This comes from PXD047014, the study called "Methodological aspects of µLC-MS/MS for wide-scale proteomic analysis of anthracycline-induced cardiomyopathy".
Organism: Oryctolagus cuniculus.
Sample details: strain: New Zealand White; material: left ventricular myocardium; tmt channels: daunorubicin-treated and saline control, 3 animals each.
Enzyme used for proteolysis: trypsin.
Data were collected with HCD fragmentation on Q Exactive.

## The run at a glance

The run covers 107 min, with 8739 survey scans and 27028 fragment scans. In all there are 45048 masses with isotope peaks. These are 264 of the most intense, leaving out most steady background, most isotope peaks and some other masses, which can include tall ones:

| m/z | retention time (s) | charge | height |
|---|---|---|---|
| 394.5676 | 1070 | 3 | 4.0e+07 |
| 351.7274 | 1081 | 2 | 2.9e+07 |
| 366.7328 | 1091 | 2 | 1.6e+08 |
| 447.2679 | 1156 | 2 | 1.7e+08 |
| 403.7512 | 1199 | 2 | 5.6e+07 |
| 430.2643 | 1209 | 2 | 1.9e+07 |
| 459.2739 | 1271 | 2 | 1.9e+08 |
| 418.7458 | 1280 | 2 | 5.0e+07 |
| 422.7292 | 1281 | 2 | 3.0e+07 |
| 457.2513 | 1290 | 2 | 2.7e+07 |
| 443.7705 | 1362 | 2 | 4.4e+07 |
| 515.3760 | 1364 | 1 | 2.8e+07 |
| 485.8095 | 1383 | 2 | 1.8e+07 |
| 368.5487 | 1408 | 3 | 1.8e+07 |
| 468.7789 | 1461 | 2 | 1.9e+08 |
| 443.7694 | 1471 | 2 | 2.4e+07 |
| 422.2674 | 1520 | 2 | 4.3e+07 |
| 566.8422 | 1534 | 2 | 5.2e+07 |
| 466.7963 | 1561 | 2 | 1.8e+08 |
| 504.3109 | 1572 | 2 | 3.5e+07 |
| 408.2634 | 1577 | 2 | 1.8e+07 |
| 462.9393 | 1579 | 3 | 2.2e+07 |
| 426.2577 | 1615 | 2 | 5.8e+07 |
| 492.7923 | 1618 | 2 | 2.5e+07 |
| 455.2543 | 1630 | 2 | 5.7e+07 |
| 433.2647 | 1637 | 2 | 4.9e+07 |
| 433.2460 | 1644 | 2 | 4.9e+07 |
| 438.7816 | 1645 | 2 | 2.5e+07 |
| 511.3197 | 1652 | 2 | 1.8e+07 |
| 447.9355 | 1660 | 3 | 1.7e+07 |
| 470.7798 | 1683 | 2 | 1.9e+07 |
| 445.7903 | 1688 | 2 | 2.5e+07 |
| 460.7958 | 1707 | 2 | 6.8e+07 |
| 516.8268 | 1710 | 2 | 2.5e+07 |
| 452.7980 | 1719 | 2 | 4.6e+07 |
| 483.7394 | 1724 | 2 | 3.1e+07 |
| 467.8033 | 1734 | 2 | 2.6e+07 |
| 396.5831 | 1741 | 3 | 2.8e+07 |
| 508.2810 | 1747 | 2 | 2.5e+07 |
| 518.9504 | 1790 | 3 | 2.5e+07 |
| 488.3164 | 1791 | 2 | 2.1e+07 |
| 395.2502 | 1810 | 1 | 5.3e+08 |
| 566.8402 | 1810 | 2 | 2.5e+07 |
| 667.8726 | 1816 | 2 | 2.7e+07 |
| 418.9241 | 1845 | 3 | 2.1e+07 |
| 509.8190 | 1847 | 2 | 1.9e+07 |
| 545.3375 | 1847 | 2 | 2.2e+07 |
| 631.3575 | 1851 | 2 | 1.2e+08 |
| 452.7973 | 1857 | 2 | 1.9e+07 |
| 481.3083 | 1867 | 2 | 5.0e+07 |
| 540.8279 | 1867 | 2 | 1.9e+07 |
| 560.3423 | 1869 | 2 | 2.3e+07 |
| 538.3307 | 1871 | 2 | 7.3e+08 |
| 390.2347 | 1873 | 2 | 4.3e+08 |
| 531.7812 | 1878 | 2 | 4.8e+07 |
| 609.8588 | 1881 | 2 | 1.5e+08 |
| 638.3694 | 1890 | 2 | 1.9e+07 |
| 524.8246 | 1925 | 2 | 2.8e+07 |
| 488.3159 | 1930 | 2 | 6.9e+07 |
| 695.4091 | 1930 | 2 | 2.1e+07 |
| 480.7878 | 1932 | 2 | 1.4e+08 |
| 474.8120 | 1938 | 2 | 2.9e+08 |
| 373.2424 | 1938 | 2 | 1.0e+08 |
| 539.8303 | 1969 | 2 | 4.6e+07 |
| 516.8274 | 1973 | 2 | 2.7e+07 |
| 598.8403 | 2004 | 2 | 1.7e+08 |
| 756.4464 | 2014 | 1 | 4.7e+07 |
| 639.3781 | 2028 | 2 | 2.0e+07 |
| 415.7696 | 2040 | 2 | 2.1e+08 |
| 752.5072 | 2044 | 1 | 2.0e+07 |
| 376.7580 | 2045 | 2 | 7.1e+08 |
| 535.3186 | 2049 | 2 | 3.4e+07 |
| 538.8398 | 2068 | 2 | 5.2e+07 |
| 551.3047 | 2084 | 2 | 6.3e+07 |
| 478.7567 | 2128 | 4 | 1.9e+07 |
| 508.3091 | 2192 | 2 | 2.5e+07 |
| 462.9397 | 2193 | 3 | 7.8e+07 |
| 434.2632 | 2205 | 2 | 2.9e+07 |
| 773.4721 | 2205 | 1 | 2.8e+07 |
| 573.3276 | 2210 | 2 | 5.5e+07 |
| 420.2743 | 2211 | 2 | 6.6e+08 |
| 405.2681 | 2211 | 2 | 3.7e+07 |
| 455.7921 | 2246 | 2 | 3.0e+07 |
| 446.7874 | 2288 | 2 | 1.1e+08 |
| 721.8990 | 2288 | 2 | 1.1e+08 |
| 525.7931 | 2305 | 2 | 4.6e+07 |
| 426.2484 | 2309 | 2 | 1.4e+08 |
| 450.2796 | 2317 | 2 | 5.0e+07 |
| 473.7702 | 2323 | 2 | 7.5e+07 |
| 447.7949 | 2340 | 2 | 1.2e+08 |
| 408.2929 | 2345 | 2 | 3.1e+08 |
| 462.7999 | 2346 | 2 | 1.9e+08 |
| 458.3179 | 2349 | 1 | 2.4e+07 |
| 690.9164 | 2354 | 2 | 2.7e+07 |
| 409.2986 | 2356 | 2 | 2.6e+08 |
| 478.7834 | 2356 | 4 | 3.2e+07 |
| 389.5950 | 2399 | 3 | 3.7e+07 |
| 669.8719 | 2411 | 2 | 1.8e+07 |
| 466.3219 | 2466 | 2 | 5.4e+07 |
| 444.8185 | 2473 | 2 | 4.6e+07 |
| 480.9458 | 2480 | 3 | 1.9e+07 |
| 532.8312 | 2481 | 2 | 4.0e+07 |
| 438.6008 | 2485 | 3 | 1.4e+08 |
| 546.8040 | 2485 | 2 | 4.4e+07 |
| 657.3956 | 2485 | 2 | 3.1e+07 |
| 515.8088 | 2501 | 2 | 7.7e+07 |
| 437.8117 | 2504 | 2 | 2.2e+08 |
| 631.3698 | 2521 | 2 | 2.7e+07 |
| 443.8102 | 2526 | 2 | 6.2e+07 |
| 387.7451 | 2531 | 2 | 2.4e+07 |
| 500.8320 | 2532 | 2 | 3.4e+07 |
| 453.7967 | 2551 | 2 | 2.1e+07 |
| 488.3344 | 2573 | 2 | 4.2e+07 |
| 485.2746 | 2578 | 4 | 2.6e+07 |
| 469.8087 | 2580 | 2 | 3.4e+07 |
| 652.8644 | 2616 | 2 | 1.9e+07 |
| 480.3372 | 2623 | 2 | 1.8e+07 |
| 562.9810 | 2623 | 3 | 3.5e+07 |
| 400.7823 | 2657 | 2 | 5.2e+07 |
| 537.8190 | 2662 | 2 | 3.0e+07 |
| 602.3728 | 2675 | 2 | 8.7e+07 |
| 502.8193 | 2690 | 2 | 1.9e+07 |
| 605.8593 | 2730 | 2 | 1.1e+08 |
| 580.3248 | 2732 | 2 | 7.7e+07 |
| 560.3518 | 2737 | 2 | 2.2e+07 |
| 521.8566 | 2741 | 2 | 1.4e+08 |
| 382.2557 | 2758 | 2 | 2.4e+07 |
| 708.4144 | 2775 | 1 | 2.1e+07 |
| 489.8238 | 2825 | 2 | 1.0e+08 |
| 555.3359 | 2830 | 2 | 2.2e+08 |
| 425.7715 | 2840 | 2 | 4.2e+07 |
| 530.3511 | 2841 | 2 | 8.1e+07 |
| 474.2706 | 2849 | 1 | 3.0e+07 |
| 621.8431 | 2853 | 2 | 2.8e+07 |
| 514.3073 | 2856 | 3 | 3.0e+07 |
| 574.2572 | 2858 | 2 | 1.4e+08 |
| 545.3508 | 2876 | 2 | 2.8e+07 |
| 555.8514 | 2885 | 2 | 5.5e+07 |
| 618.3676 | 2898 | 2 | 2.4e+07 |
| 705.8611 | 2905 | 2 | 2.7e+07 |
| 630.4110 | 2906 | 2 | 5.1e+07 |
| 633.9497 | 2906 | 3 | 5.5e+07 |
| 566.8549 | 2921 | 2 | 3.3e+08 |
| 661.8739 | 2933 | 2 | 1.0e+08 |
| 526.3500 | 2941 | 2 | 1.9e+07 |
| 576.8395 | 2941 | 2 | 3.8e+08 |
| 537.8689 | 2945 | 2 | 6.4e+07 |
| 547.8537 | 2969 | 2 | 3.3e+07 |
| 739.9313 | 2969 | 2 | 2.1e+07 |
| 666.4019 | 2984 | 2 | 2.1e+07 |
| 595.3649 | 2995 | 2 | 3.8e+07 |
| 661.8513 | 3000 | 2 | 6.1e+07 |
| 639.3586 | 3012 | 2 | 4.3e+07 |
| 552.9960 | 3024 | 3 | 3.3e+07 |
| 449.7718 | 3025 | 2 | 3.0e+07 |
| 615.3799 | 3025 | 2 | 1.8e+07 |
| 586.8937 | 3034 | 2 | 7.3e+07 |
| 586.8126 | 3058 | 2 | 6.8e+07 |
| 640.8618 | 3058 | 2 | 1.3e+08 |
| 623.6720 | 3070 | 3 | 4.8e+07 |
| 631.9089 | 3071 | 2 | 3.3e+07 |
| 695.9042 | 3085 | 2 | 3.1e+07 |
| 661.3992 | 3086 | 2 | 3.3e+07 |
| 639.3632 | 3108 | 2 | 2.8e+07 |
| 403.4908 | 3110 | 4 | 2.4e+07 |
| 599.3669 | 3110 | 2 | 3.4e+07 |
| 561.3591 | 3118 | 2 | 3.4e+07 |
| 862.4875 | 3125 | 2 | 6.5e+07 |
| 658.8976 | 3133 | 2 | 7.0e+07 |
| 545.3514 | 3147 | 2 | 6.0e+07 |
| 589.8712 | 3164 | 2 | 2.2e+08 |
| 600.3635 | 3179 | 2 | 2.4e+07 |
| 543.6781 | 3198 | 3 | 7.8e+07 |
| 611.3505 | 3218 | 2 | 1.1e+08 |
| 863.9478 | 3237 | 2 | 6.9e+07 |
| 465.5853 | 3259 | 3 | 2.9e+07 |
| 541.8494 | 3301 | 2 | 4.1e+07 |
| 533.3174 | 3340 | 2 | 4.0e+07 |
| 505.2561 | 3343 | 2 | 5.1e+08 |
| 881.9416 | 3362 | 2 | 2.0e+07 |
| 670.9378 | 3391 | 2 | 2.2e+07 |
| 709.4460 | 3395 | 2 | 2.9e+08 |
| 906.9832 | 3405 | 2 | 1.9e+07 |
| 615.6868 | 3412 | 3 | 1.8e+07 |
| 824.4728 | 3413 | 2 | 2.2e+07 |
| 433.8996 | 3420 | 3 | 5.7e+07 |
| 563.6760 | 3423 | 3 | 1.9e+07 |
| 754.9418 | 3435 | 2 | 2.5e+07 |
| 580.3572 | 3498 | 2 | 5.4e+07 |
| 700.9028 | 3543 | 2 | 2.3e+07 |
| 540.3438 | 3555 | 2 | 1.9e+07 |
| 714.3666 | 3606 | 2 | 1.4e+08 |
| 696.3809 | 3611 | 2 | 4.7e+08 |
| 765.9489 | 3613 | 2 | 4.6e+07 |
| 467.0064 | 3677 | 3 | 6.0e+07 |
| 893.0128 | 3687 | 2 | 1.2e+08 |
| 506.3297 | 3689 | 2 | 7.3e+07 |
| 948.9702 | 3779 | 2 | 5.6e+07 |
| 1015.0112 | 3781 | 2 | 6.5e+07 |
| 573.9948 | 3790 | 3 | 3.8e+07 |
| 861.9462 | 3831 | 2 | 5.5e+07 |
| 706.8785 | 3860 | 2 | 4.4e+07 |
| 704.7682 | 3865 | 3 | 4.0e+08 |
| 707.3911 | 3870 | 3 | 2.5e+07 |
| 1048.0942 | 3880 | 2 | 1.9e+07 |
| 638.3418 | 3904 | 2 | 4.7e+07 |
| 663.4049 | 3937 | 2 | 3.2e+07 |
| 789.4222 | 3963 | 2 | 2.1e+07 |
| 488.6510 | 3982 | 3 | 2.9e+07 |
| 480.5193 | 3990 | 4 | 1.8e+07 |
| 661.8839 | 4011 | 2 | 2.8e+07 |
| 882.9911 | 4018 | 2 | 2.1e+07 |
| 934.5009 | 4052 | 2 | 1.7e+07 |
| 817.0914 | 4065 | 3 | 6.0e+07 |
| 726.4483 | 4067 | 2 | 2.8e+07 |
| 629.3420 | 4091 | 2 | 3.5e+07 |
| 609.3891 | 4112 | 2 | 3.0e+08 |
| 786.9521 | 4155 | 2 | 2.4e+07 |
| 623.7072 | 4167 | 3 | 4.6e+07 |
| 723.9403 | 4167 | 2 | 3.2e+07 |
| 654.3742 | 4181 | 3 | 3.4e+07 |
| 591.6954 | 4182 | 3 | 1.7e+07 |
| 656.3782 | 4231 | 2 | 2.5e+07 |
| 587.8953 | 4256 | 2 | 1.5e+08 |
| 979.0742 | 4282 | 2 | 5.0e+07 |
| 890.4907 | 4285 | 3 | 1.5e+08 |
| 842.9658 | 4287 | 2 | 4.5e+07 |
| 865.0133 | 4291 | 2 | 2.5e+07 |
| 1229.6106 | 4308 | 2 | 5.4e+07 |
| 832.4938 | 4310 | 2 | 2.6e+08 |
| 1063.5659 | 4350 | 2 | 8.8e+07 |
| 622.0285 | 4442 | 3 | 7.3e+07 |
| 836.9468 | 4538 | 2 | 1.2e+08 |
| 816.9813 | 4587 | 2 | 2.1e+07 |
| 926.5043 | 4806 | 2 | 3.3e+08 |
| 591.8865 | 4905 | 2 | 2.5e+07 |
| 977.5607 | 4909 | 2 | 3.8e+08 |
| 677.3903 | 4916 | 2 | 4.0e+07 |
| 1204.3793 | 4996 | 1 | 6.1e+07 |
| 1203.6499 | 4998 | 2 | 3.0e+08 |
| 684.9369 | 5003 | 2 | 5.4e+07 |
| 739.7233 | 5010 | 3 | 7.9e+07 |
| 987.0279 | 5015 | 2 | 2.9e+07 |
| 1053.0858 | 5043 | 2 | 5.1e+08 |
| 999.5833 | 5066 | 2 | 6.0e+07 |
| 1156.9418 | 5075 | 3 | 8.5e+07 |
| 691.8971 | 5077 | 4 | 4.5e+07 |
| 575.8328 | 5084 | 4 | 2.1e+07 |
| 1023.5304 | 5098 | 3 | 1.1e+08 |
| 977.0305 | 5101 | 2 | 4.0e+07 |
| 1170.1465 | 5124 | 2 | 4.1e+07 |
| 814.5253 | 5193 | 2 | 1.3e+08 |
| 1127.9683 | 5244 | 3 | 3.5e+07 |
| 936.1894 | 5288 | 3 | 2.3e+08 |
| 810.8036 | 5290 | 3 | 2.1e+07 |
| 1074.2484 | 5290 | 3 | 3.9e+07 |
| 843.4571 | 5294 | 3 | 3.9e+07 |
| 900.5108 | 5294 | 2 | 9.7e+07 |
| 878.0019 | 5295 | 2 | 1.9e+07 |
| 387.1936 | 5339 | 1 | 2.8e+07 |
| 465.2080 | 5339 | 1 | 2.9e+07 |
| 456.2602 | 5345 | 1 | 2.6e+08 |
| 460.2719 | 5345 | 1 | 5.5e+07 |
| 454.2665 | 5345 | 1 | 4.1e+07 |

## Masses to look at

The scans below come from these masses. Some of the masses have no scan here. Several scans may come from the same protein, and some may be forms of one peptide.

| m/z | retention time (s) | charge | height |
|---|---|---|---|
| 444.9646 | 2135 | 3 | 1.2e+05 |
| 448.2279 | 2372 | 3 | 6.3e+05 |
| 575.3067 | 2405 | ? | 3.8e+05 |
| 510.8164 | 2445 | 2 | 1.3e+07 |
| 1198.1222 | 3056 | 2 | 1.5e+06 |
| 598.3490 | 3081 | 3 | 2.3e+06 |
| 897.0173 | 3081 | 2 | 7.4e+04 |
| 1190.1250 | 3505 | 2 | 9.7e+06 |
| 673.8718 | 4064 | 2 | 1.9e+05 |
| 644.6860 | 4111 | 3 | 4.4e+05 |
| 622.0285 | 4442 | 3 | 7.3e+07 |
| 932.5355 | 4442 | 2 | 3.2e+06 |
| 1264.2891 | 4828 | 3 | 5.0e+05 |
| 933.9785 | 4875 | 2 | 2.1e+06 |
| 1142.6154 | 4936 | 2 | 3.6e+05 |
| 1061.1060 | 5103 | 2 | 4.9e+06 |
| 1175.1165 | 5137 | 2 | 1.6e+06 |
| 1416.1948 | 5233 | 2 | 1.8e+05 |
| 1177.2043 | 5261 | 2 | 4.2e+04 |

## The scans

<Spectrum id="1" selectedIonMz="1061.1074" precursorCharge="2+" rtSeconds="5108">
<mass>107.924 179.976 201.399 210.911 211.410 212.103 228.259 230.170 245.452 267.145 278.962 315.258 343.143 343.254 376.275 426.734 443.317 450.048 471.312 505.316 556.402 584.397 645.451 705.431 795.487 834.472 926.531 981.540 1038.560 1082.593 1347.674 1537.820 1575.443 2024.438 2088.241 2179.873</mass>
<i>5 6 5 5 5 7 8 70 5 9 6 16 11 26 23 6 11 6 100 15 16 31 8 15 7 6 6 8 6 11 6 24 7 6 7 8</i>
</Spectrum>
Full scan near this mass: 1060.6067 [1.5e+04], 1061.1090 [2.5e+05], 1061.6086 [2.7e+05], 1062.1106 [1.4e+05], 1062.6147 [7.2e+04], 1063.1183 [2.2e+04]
Explained peaks: y1 (376.28) | y2 (505.32) | y4 (705.43) | y5 (834.47) | y6 (981.54) | y7 (1082.59) | y12 (1537.82) | b1 (343.25) | b2 (471.31) | b3 (584.40) | b6 (795.49) | b7 (926.53) | a1 (315.26) | a2 (443.32) | a3 (556.40) | PGG internal (212.10) | PGGM internal (343.14) | whole tag (230.17)
Top candidate: (+229.16)-LQLPGGMITFESLEK(+229.16) - very high, 99%

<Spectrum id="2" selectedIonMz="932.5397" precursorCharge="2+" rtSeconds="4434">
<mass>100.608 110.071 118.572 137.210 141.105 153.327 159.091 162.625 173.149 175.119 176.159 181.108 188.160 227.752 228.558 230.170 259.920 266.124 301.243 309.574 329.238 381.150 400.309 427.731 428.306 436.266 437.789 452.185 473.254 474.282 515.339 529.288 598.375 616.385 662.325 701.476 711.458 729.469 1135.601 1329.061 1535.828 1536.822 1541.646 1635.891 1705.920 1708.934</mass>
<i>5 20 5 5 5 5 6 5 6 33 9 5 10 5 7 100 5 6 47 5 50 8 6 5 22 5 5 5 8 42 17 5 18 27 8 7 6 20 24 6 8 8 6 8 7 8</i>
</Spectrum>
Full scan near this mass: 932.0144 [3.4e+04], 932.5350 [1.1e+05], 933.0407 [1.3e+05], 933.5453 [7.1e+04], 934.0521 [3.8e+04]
Explained peaks: y1 (175.12) | y3 (474.28) | y9 (1135.60) | y13 (1535.83) | b1 (329.24) | b2 (428.31) | b3 (515.34) | b4 (616.39) | b5 (729.47) | b4-H2O (598.38) | b5-H2O (711.46) | a1 (301.24) | a2 (400.31) | a5 (701.48) | HQ internal (266.12) | HQD internal (381.15) | AHQD internal (452.19) | PIAHQD internal (662.33) | imm(H) (110.07) | imm(W) (159.09) | whole tag (230.17) | y13 M+1 (1536.82)
Top candidate: (+229.16)-VVSTLPIAHQDWLR - very high, 99%

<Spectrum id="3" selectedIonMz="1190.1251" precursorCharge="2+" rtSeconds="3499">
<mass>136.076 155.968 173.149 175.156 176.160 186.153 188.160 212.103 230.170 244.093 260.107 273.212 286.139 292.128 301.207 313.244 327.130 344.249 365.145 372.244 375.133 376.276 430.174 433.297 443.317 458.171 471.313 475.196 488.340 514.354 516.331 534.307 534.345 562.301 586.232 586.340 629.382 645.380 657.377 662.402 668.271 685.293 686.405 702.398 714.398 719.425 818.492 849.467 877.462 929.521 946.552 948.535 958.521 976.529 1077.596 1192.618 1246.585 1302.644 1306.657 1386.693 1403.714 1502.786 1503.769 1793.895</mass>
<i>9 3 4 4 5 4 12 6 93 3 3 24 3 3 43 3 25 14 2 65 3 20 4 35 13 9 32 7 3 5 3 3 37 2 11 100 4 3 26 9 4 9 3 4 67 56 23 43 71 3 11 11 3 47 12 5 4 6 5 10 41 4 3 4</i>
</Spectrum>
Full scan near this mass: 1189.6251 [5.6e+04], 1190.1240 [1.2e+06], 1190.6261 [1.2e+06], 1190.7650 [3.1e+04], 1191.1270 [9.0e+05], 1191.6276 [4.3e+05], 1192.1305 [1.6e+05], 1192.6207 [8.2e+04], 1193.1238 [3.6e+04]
Explained peaks: y1 (376.28) | y2 (433.30) | y3 (534.35) | y4 (662.40) | y5 (719.43) | y6 (818.49) | y7 (946.55) | y8 (1077.60) | y9 (1192.62) | y10 (1306.66) | y11 (1403.71) | y12 (1502.79) | y15 (1793.90) | b1 (301.21) | b2 (372.24) | b3 (471.31) | b4 (586.34) | b5 (657.38) | b6 (714.40) | b7 (877.46) | b8 (976.53) | b11 (1302.64) | y3-H2O (516.33) | y4-NH3 (645.38) | y5-NH3 (702.40) | y7-NH3 (929.52) | y11-NH3 (1386.69) | b8-H2O (958.52) | a1 (273.21) | a2 (344.25) | a3 (443.32) | a5 (629.38) | a6 (686.41) | a7 (849.47) | a8 (948.54) | PN internal (212.10) | DAG internal (244.09) | MQ internal (260.11) | AVD internal (286.14) | AGY internal (292.13) | PND internal (327.13) | DMQ internal (375.13) | PNDM internal (458.17) | PNDMQ internal (586.23) | PNDMQV internal (685.29) | imm(Y) (136.08) | whole tag (230.17)
Top candidate: (+229.16)-AAVDAGYVPNDMQVGQTGK(+229.16) - very high, 99%

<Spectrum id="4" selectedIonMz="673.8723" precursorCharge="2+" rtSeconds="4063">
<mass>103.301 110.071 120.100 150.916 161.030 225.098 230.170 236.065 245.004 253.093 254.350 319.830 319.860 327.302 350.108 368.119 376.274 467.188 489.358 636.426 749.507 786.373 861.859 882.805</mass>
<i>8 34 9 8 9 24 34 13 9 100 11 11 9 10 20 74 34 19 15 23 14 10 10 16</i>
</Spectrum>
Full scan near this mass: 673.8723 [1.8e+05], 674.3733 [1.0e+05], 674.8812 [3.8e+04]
Explained peaks: y1 (376.27) | y2 (489.36) | y3 (636.43) | y4 (749.51) | b2 (253.09) | b3 (368.12) | b4 (467.19) | b3-H2O (350.11) | a2 (225.10) | imm(H) (110.07) | whole tag (230.17)
Top candidate: DHDVMLFLK(+229.16) - very high, 99%

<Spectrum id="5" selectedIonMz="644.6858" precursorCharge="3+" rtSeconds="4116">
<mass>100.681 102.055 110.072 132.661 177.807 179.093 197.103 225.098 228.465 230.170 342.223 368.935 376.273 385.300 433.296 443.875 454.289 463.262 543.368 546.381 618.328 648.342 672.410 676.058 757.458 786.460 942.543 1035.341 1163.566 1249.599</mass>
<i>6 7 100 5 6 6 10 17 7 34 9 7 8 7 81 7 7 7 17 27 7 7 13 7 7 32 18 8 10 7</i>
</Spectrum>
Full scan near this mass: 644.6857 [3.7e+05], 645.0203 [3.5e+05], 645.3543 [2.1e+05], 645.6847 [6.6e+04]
Explained peaks: y1 (376.27) | y2 (433.30) | y3 (546.38) | y4++ (342.22) | b3 (543.37) | b4 (672.41) | b5 (786.46) | b7 (942.54) | b10 (1249.60) | SH-CO internal (197.10) | SH internal (225.10) | imm(E) (102.06) | imm(H) (110.07) | whole tag (230.17)
Top candidate: (+229.16)-ISLENVGC(+45.99)ASHIGK(+229.16) - very high, 99%

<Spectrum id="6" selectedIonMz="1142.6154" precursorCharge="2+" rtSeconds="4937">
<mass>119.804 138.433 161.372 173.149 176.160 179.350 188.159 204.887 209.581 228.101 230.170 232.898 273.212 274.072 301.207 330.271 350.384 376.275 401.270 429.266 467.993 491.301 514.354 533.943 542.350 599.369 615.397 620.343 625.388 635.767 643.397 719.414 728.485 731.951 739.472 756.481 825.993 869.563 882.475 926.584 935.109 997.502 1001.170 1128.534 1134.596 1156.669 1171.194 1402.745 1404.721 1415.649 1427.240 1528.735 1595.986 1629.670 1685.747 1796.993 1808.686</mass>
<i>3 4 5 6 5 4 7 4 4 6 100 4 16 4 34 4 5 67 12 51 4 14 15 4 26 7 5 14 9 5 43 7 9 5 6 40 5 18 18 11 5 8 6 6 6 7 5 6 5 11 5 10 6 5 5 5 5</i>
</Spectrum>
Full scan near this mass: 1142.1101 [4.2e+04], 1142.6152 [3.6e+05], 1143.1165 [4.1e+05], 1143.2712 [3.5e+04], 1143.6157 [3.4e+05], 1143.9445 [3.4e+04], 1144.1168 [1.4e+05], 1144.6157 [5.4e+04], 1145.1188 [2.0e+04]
Explained peaks: y1 (376.28) | y2 (491.30) | y3 (620.34) | y4 (719.41) | y5 (882.48) | y6 (997.50) | y7 (1128.53) | y10 (1415.65) | y11 (1528.74) | b1 (301.21) | b2 (429.27) | b3 (542.35) | b4 (643.40) | b5 (756.48) | b6 (869.56) | b7 (926.58) | b9 (1156.67) | b11 (1402.75) | b4-H2O (625.39) | a1 (273.21) | a2 (401.27) | a3 (514.35) | a4 (615.40) | a5 (728.49) | whole tag (230.17)
Top candidate: (+229.16)-AQLTLLGTEMDYVEDK(+229.16) - very high, 99%

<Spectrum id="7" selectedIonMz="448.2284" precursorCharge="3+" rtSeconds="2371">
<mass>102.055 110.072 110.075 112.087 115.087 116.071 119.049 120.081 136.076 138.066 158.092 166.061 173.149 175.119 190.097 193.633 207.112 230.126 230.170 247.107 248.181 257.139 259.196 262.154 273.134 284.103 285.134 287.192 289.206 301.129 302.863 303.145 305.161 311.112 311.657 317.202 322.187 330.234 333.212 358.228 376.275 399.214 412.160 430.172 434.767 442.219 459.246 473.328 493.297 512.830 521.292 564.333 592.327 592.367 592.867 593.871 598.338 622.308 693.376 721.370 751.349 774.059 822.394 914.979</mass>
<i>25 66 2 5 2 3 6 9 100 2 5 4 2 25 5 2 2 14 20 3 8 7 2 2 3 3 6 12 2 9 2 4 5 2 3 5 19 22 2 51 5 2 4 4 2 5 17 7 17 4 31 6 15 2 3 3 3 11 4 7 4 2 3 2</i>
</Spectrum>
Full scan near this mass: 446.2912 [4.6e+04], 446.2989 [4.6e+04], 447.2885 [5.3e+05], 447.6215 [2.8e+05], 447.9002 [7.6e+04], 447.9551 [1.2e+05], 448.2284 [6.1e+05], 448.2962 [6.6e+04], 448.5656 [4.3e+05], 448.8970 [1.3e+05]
Explained peaks: y1 (175.12) | y2 (322.19) | y3 (459.25) | y3++ (230.13) | y4 (622.31) | y4++ (311.66) | y5 (751.35) | y6 (822.39) | b1 (287.19) | b2 (358.23) | b3 (521.29) | b4 (592.33) | b5 (721.37) | y1-NH3 (158.09) | y2-NH3 (305.16) | y4-NH3++ (303.15) | a1 (259.20) | a2 (330.23) | a3 (493.30) | a4 (564.33) | a5 (693.38) | HF-CO internal (257.14) | YH-CO internal (273.13) | HF internal (285.13) | YH internal (301.13) | EYH-H2O internal (412.16) | EYH internal (430.17) | imm(E) (102.06) | imm(H) (110.07) | imm(R-NH3) (112.09) | imm(F) (120.08) | imm(Y) (136.08) | whole tag (230.17)
Top candidate: (+229.16)-GAYAEYHFR - very high, 99%

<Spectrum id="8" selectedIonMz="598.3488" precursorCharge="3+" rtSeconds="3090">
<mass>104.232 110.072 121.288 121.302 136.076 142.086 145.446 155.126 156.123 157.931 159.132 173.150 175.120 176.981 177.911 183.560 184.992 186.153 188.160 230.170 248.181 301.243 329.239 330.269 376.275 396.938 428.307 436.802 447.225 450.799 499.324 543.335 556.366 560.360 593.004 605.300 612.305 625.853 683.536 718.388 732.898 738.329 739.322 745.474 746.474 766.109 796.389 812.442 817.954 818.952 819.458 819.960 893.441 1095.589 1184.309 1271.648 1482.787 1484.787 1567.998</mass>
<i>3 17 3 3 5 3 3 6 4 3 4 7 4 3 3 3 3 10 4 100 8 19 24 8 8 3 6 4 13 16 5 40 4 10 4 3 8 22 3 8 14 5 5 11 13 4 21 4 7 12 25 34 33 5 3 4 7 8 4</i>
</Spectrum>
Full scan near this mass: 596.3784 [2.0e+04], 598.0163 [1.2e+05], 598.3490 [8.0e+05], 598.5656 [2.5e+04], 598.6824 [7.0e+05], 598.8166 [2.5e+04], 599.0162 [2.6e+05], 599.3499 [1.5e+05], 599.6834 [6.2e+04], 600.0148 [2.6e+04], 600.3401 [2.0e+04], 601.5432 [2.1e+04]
Explained peaks: y1 (376.28) | y3 (612.31) | y5 (796.39) | y6 (893.44) | y6++ (447.23) | y7++ (625.85) | y9++ (732.90) | b1 (329.24) | b2 (428.31) | b3 (543.34) | b4++ (450.80) | b5++ (499.32) | a1 (301.24) | whole tag (230.17)
Top candidate: (+229.16)-VVDK(+229.16)PPSSC(+45.99)K(+229.16) - very high, 99%

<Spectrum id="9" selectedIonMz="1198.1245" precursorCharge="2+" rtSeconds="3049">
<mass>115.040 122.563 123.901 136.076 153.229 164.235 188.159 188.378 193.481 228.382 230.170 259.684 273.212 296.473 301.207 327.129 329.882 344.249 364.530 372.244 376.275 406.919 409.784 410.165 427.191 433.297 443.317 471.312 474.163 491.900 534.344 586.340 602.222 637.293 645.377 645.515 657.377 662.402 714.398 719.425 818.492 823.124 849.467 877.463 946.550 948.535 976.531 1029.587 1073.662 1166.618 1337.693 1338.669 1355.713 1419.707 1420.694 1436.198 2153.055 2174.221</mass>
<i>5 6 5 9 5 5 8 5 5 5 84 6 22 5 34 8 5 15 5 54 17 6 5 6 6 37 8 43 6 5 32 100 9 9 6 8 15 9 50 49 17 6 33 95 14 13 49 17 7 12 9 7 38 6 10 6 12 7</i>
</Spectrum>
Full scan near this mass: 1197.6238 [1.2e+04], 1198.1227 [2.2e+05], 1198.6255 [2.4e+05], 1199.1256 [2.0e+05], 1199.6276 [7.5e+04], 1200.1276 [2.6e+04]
Relative to scan 3, this peptide measures about 16.00 Da heavier. Recurring here: scan 3's b8, y1, y2, y3, y4, y5, y6 and y7. Moved by the same mass: that scan's y11 to 1419.71.
Explained peaks: y1 (376.28) | y2 (433.30) | y3 (534.34) | y4 (662.40) | y5 (719.43) | y6 (818.49) | y7 (946.55) | y11 (1419.71) | b1 (301.21) | b2 (372.24) | b3 (471.31) | b4 (586.34) | b5 (657.38) | b6 (714.40) | b7 (877.46) | b8 (976.53) | y4-NH3 (645.38) | y8-CH4SO (1029.59) | y11-CH4SO (1355.71) | a1 (273.21) | a2 (344.25) | a3 (443.32) | a7 (849.47) | a8 (948.54) | PND internal (327.13) | PNDM(+15.99) internal (474.16) | PNDM(+15.99)Q internal (602.22) | imm(Y) (136.08) | whole tag (230.17)
Top candidate: (+229.16)-AAVDAGYVPNDM(+15.99)QVGQTGK(+229.16) - very high, 99%

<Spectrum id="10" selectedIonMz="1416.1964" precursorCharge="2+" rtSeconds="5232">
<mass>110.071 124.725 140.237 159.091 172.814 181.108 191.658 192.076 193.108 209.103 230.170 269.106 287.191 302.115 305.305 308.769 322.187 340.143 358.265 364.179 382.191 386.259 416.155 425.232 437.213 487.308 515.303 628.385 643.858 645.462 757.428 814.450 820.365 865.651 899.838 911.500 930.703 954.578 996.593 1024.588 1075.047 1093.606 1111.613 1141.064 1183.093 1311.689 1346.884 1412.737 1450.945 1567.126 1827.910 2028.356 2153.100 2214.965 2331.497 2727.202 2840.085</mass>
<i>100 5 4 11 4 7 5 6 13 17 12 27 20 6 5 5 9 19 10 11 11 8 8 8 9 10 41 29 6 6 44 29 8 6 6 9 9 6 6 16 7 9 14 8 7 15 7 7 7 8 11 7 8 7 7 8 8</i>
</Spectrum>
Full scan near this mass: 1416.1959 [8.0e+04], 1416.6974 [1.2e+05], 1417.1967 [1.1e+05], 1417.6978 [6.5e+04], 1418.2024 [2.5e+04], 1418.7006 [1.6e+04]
Explained peaks: y7 (820.37) | b1 (287.19) | b2 (386.26) | b3 (515.30) | b4 (628.39) | b5 (757.43) | b6 (814.45) | b7 (911.50) | b8 (1024.59) | b9 (1111.61) | b11 (1311.69) | b12 (1412.74) | b15 (1827.91) | b18++ (1075.05) | b9-H2O (1093.61) | a2 (358.27) | a3 (487.31) | a8 (996.59) | AH-CO internal (181.11) | AH internal (209.10) | HM internal (269.11) | WD internal (302.12) | IAH internal (322.19) | AHM internal (340.14) | HMI internal (382.19) | NWD internal (416.16) | DIAH internal (437.21) | imm(H) (110.07) | imm(W) (159.09) | whole tag (230.17)
Top candidate: (+229.16)-GVEIEGPLSAETNWDIAHMISGFE - very high, 99%

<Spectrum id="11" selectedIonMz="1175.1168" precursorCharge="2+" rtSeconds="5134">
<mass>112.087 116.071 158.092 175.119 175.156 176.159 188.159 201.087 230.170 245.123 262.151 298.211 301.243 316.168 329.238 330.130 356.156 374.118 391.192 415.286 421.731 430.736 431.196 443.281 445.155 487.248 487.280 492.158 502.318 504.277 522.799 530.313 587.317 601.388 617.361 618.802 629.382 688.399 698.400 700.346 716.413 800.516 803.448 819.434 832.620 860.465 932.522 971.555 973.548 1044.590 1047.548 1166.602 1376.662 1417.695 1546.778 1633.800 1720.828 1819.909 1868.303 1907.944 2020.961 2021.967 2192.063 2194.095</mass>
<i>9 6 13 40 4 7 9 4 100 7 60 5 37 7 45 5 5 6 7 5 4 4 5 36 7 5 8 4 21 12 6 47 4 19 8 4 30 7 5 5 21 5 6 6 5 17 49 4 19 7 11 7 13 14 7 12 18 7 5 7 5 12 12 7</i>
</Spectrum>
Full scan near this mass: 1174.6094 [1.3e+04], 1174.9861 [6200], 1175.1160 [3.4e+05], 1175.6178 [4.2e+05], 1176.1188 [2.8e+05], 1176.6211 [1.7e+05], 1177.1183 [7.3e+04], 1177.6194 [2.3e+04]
Explained peaks: y1 (175.12) | y2 (262.15) | y3 (391.19) | y4 (504.28) | y5 (617.36) | y6 (688.40) | y7 (819.43) | y8 (932.52) | y9 (1047.55) | y12 (1376.66) | y14 (1546.78) | y15 (1633.80) | y16 (1720.83) | y17 (1819.91) | b1 (329.24) | b2 (443.28) | b3 (530.31) | b4 (629.38) | b5 (716.41) | b6 (803.45) | b7 (860.47) | b8 (973.55) | b9 (1044.59) | b12 (1417.70) | y1-NH3 (158.09) | y2-NH3 (245.12) | y4-NH3 (487.25) | b5-H2O (698.40) | a1 (301.24) | a2 (415.29) | a3 (502.32) | a4 (601.39) | precursor-NH3++ (1166.60) | AE internal (201.09) | ALL internal (298.21) | LMA internal (316.17) | AEE internal (330.13) | EED internal (374.12) | DLMA internal (431.20) | AEED internal (445.16) | imm(R-NH3) (112.09) | whole tag (230.17)
Top candidate: (+229.16)-VNSVSSGLAEEDLMALLESR - very high, 99%

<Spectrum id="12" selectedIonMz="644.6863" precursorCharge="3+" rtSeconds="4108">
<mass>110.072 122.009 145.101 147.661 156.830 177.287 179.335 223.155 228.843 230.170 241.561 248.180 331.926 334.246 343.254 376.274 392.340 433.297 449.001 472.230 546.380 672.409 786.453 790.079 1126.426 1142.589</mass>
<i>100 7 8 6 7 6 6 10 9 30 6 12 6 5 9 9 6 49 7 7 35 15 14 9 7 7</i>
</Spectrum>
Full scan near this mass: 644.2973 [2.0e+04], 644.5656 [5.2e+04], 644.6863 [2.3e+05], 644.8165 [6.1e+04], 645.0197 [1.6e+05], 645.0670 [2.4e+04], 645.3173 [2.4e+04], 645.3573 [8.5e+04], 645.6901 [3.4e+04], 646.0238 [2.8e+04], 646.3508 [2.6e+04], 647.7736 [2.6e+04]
Same precursor as scan 5 and at about the same time. The peaks in common include scan 5's b4, b5, y1, y2 and y3.
Explained peaks: y1 (376.27) | y2 (433.30) | y3 (546.38) | b1 (343.25) | b4 (672.41) | b5 (786.45) | imm(H) (110.07) | whole tag (230.17)
Top candidate: (+229.16)-ISLENVGC(+45.99)ASHIGK(+229.16) - high, 90%

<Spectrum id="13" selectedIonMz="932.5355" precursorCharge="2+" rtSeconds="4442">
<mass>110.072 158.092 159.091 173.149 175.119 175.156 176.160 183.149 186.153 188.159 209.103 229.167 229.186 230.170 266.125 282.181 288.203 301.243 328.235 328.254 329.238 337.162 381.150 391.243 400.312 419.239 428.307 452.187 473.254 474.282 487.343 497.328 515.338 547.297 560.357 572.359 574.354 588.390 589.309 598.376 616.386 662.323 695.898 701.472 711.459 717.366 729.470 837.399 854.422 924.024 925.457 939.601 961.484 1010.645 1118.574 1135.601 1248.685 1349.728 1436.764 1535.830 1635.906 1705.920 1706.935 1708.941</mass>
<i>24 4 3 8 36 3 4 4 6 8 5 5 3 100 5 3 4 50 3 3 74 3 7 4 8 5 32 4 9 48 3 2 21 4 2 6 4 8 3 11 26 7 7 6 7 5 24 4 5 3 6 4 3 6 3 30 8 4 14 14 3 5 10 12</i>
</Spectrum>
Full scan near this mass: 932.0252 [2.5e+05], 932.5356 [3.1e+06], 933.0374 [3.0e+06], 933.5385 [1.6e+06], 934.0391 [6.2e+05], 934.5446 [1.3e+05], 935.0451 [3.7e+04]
The same precursor as scan 2 and at about the same time. Recurring here: that scan's b2, b3, b4, b5, y1, y3, y9 and y13.
Explained peaks: y1 (175.12) | y2 (288.20) | y3 (474.28) | y4 (589.31) | y5 (717.37) | y6 (854.42) | y7 (925.46) | y9 (1135.60) | y10 (1248.69) | y11 (1349.73) | y12 (1436.76) | y13 (1535.83) | b1 (329.24) | b2 (428.31) | b3 (515.34) | b4 (616.39) | b5 (729.47) | b7 (939.60) | b8 (1010.65) | b9++ (574.35) | b11++ (695.90) | y1-NH3 (158.09) | y6-NH3 (837.40) | y9-NH3 (1118.57) | b3-H2O (497.33) | b4-H2O (598.38) | b5-H2O (711.46) | a1 (301.24) | a2 (400.31) | a3 (487.34) | a4 (588.39) | a5 (701.47) | precursor-NH3++ (924.02) | AH internal (209.10) | HQ internal (266.13) | PIA internal (282.18) | AHQ internal (337.16) | HQD internal (381.15) | PIAH internal (419.24) | AHQD internal (452.19) | PIAHQ internal (547.30) | PIAHQD internal (662.32) | imm(H) (110.07) | imm(W) (159.09) | whole tag (230.17)
Top candidate: (+229.16)-VVSTLPIAHQDWLR - very high, 99%

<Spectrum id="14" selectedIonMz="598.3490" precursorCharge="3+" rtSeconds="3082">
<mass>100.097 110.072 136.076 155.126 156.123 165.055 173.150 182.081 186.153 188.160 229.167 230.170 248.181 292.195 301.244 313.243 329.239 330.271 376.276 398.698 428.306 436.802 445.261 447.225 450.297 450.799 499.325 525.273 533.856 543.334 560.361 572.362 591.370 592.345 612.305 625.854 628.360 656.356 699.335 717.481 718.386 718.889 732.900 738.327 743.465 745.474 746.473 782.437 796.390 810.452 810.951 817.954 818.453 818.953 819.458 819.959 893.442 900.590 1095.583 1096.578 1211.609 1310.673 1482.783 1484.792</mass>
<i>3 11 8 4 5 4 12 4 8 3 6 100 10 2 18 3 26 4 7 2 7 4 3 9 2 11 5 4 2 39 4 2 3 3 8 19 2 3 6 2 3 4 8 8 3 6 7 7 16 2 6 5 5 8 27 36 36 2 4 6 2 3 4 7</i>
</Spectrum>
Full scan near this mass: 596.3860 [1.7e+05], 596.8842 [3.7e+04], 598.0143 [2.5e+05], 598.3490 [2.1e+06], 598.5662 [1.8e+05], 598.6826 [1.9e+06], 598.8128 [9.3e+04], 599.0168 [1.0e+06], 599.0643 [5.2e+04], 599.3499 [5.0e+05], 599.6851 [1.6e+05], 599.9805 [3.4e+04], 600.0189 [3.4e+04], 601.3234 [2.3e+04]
The same precursor as scan 8 and at about the same time. The peaks in common include that scan's b5++, y1, y3, y5, y6, y6++, y7++ and y9++.
Explained peaks: y1 (376.28) | y2 (525.27) | y3 (612.31) | y4 (699.34) | y5 (796.39) | y5++ (398.70) | y6 (893.44) | y6++ (447.23) | y7++ (625.85) | y9++ (732.90) | b1 (329.24) | b2 (428.31) | b3 (543.33) | b4 (900.59) | b4++ (450.80) | b5++ (499.33) | b7++ (591.37) | a1 (301.24) | precursor-H2O+++ (592.35) | VDK(+229.16) internal (572.36) | whole tag (230.17)
Top candidate: (+229.16)-VVDK(+229.16)PPSSC(+45.99)K(+229.16) - very high, 99%

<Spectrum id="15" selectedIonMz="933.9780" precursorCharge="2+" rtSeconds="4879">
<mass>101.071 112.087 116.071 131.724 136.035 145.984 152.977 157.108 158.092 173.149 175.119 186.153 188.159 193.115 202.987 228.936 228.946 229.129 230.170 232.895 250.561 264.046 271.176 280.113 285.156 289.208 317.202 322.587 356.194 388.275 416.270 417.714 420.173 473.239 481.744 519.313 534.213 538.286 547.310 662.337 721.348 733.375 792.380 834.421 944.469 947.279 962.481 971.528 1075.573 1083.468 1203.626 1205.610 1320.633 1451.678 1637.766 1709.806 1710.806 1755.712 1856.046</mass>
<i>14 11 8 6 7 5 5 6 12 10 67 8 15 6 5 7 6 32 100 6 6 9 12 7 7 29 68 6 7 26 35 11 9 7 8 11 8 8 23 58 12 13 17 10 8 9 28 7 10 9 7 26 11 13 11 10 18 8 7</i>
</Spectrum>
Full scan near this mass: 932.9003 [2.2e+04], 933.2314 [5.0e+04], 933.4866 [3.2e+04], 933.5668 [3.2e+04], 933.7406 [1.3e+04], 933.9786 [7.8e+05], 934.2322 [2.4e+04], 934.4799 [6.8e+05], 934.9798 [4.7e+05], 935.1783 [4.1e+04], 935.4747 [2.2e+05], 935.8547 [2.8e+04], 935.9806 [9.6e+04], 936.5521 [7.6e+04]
Explained peaks: y1 (175.12) | y6 (721.35) | y7 (792.38) | y11 (1205.61) | y12 (1320.63) | y13 (1451.68) | b1 (317.20) | b2 (416.27) | b3 (547.31) | b4 (662.34) | b5 (733.38) | b6 (834.42) | b7 (962.48) | b8 (1075.57) | b10 (1203.63) | y1-H2O (157.11) | y1-NH3 (158.09) | y2-NH3 (271.18) | y3-NH3 (420.17) | y4-NH3 (534.21) | b7-H2O (944.47) | a1 (289.21) | a2 (388.28) | a3 (519.31) | NC(+45.99) internal (264.05) | GLN internal (285.16) | AGLN internal (356.19) | imm(Q) (101.07) | imm(R-NH3) (112.09) | whole tag (230.17)
Top candidate: (+229.16)-SVMDATQIAGLNC(+45.99)LR - very high, 99%

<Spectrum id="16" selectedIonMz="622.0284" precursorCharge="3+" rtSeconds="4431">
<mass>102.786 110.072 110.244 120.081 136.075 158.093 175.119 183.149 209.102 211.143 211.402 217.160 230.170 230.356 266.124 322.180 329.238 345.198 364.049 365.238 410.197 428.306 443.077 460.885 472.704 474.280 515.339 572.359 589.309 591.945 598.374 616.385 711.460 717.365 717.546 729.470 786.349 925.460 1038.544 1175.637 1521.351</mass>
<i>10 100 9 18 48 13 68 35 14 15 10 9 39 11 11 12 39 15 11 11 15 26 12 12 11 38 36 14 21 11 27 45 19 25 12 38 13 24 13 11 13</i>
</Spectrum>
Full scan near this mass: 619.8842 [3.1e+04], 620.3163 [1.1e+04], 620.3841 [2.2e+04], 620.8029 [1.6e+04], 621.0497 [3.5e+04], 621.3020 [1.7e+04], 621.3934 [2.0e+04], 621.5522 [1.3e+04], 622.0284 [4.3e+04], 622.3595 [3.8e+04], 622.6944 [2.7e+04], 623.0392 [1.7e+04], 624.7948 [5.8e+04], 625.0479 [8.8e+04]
Same neutral mass as scan 2, in a different charge state and at about the same time. Recurring here: that scan's b1, b2, b3, b4, b5, y1 and y3.
Explained peaks: y1 (175.12) | y3 (474.28) | y4 (589.31) | y5 (717.37) | y7 (925.46) | y8 (1038.54) | b1 (329.24) | b2 (428.31) | b3 (515.34) | b4 (616.39) | b5 (729.47) | y1-NH3 (158.09) | b4-H2O (598.37) | b5-H2O (711.46) | LP-CO internal (183.15) | AH internal (209.10) | LP internal (211.14) | HQ internal (266.12) | imm(H) (110.07) | whole tag (230.17)
Top candidate: (+229.16)-VVSTLPIAHQDWLR - very high, 99%

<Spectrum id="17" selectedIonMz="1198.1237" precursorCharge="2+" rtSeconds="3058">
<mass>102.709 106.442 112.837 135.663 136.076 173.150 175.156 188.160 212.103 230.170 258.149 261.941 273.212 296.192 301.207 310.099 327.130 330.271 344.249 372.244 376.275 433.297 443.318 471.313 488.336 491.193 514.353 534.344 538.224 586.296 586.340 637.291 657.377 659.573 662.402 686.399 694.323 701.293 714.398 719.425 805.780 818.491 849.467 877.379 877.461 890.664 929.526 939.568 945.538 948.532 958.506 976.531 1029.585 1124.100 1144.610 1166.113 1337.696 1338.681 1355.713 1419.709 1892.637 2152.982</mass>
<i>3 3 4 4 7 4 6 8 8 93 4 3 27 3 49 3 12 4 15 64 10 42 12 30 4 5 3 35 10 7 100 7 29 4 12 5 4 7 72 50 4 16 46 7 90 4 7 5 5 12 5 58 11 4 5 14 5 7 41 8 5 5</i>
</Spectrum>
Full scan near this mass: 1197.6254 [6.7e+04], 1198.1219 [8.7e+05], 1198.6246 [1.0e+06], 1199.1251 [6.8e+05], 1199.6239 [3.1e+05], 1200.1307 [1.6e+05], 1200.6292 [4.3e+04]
The same precursor as scan 9 and at about the same time. Shared peaks include that scan's b8, y1, y2, y3, y4, y5, y6 and y11.
Explained peaks: y1 (376.28) | y2 (433.30) | y3 (534.34) | y4 (662.40) | y5 (719.43) | y6 (818.49) | y11 (1419.71) | b1 (301.21) | b2 (372.24) | b3 (471.31) | b4 (586.34) | b5 (657.38) | b6 (714.40) | b7 (877.46) | b8 (976.53) | y7-NH3 (929.53) | y8-CH4SO (1029.59) | y9-CH4SO (1144.61) | y11-CH4SO (1355.71) | a1 (273.21) | a2 (344.25) | a3 (443.32) | a6 (686.40) | a7 (849.47) | a8 (948.53) | precursor-CH4SO++ (1166.11) | PN internal (212.10) | PND internal (327.13) | PNDM(+15.99)QV internal (701.29) | imm(Y) (136.08) | whole tag (230.17)
Top candidate: (+229.16)-AAVDAGYVPNDM(+15.99)QVGQTGK(+229.16) - very high, 99%

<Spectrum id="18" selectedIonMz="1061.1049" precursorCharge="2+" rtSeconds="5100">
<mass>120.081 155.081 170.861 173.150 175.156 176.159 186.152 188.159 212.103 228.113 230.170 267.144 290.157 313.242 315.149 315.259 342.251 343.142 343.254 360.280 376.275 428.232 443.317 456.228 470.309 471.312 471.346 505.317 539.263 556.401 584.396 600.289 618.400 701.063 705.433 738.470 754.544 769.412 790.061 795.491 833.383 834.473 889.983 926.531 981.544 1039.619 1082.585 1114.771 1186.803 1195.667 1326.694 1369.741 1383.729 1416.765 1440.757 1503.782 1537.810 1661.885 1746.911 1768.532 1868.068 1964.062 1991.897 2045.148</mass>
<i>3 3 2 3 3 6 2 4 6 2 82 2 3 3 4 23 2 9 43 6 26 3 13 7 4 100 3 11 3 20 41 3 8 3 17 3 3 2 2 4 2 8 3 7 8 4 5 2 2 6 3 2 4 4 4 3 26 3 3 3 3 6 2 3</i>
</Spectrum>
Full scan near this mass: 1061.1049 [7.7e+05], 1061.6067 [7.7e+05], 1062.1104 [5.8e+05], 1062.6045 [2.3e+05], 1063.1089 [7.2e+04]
Same precursor as scan 1 and at about the same time. Recurring here: scan 1's b7, y1, y2, y4, y5, y6, y7 and y12.
Explained peaks: y1 (376.28) | y2 (505.32) | y3 (618.40) | y4 (705.43) | y5 (834.47) | y6 (981.54) | y7 (1082.59) | y8 (1195.67) | y10 (1383.73) | y11 (1440.76) | y12 (1537.81) | y12++ (769.41) | y14++ (889.98) | b1 (343.25) | b2 (471.31) | b3 (584.40) | b5 (738.47) | b6 (795.49) | b7 (926.53) | b8 (1039.62) | b11 (1416.77) | a1 (315.26) | a2 (443.32) | a3 (556.40) | PG internal (155.08) | PGG internal (212.10) | PGGM internal (343.14) | PGGMI internal (456.23) | imm(F) (120.08) | whole tag (230.17)
Top candidate: (+229.16)-LQLPGGMITFESLEK(+229.16) - very high, 99%

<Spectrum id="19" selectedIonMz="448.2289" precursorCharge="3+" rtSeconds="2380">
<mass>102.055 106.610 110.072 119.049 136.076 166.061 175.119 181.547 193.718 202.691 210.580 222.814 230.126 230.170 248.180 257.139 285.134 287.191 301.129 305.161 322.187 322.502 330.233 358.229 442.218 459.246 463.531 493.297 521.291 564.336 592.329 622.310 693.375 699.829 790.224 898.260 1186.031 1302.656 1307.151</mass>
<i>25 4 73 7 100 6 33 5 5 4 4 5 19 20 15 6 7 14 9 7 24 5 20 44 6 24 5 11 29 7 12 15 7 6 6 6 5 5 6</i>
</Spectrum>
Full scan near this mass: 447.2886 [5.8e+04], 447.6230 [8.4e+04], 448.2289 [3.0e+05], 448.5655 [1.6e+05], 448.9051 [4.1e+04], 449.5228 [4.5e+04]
The same precursor as scan 7 and at about the same time. The peaks in common include scan 7's b2, b3, b4, y1, y2, y3, y3++ and y4.
Explained peaks: y1 (175.12) | y2 (322.19) | y3 (459.25) | y3++ (230.13) | y4 (622.31) | b1 (287.19) | b2 (358.23) | b3 (521.29) | b4 (592.33) | y2-NH3 (305.16) | a2 (330.23) | a3 (493.30) | a4 (564.34) | HF-CO internal (257.14) | HF internal (285.13) | YH internal (301.13) | imm(E) (102.06) | imm(H) (110.07) | imm(Y) (136.08) | whole tag (230.17)
Top candidate: (+229.16)-GAYAEYHFR - very high, 99%

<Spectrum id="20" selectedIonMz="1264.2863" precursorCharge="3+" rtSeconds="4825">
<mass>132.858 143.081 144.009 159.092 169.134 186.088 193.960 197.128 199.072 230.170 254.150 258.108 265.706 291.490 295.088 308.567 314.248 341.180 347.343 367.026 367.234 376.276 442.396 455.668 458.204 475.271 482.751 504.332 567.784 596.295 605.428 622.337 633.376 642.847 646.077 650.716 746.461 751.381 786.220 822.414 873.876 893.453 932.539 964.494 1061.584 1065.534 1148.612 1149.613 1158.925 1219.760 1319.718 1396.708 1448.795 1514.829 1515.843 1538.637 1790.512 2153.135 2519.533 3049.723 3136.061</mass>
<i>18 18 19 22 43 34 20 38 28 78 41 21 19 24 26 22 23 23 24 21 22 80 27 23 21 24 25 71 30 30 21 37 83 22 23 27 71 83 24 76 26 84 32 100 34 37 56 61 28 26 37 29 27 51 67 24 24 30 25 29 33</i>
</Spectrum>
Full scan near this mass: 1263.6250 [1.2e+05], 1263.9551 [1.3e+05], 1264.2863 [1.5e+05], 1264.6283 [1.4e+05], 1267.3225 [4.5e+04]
Explained peaks: y1 (376.28) | y2 (504.33) | y3 (633.38) | y4 (746.46) | y5 (932.54) | y6 (1061.58) | y7 (1148.61) | y11 (1514.83) | b3 (475.27) | b4 (622.34) | b5 (751.38) | b6 (822.41) | b7 (893.45) | b8 (964.49) | b9 (1065.53) | AA internal (143.08) | PV-CO internal (169.13) | PV internal (197.13) | PVG internal (254.15) | EQ internal (258.11) | SPVG internal (341.18) | PVGI internal (367.23) | imm(W) (159.09) | whole tag (230.17) | y7 M+1 (1149.61) | y11 M+1 (1515.84)
Top candidate: (+229.16)-GTSFEAAATSGGSASSEN(+0.98)ASSTSPVGISEWLEQK(+229.16) at M+1 - moderate, 80% or (+229.16)-GTSFEAAATSGGSASSENASSTSPVGISEWLEQK(+229.16) at M+2 - very low, 10%
A deamidated peptide is hard to tell from a heavier isotope of the unmodified one.

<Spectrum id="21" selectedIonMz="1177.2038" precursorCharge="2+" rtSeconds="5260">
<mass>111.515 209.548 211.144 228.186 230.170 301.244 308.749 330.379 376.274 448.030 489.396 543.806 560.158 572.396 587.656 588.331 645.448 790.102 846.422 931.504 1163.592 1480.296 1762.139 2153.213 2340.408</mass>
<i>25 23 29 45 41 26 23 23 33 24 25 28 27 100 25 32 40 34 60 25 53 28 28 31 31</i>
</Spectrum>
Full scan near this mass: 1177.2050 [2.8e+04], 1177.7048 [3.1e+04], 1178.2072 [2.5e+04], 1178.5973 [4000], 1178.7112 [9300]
Explained peaks: y1 (376.27) | y3 (572.40) | b3 (588.33) | b5 (846.42) | b8 (1163.59) | a1 (301.24) | whole tag (230.17)
Top candidate: (+229.16)-VMQEEIFGPVLPIVPVK(+229.16) - high, 90%

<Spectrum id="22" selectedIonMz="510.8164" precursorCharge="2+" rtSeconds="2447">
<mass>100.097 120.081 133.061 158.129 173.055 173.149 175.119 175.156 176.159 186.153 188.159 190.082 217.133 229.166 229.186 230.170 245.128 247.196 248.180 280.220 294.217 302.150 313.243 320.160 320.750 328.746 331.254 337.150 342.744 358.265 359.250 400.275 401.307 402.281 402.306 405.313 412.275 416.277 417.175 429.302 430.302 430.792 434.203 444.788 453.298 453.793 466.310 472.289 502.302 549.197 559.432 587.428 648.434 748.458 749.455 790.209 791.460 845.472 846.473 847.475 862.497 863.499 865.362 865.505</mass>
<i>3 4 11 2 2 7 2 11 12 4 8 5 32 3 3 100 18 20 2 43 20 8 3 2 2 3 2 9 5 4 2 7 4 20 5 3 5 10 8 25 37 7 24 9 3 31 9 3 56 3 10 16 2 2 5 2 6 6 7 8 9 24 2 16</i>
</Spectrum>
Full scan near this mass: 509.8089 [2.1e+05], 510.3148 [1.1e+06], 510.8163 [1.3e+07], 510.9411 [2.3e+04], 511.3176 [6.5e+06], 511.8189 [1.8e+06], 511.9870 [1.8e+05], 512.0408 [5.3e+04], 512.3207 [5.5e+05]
Explained peaks: no assignments
Top candidate: unidentified

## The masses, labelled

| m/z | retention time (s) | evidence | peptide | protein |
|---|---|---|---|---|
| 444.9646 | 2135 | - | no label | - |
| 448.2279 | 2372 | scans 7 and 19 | (+229.16)-GAYAEYHFR | FGA |
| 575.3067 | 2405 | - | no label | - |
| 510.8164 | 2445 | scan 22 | no label | - |
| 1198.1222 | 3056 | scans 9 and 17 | (+229.16)-AAVDAGYVPNDM(+15.99)QVGQTGK(+229.16) | ETFA |
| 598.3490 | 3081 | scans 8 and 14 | (+229.16)-VVDK(+229.16)PPSSC(+45.99)K(+229.16) | FGA |
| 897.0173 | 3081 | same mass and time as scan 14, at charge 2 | (+229.16)-VVDK(+229.16)PPSSC(+45.99)K(+229.16) | FGA |
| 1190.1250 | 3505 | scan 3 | (+229.16)-AAVDAGYVPNDMQVGQTGK(+229.16) | ETFA |
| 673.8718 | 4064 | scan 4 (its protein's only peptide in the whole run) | DHDVMLFLK(+229.16) | USP7 (rests on one peptide) |
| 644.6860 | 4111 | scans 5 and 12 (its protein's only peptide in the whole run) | (+229.16)-ISLENVGC(+45.99)ASHIGK(+229.16) | PPM1K (rests on one peptide) |
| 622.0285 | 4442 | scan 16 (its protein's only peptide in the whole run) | (+229.16)-VVSTLPIAHQDWLR | a variant or close relative of Ig gamma chain C region (P01870) (rests on one peptide) |
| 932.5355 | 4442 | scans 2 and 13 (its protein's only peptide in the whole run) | (+229.16)-VVSTLPIAHQDWLR | a variant or close relative of Ig gamma chain C region (P01870) (rests on one peptide) |
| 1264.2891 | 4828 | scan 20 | (+229.16)-GTSFEAAATSGGSASSEN(+0.98)ASSTSPVGISEWLEQK(+229.16) at M+1 (uncertain) | ETFA |
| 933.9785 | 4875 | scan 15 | (+229.16)-SVMDATQIAGLNC(+45.99)LR | HSPA4 |
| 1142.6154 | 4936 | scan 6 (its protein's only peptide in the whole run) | (+229.16)-AQLTLLGTEMDYVEDK(+229.16) | TUT7 (rests on one peptide) |
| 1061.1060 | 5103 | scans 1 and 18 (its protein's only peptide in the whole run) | (+229.16)-LQLPGGMITFESLEK(+229.16) | PLGRKT (rests on one peptide) |
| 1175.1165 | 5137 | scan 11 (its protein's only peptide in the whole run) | (+229.16)-VNSVSSGLAEEDLMALLESR | CLYBL (rests on one peptide) |
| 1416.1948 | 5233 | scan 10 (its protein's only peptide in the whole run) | (+229.16)-GVEIEGPLSAETNWDIAHMISGFE | PSMB4 (rests on one peptide) |
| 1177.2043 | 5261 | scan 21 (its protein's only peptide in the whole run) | (+229.16)-VMQEEIFGPVLPIVPVK(+229.16) | ALDH3A2 (rests on one peptide) |

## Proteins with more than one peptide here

- Scans 3, 9, 17 and 20: 2 peptides of Electron transfer flavoprotein subunit alpha (ETFA, A0A5F9DSD7). These scans cover residues 170-203 and 250-268 of its 333 residues.
- Scans 7, 8, 14 and 19: 2 peptides of Fibrinogen alpha chain (FGA, G1T0X2). These scans cover residues 39-48 and 682-690 of its 813 residues.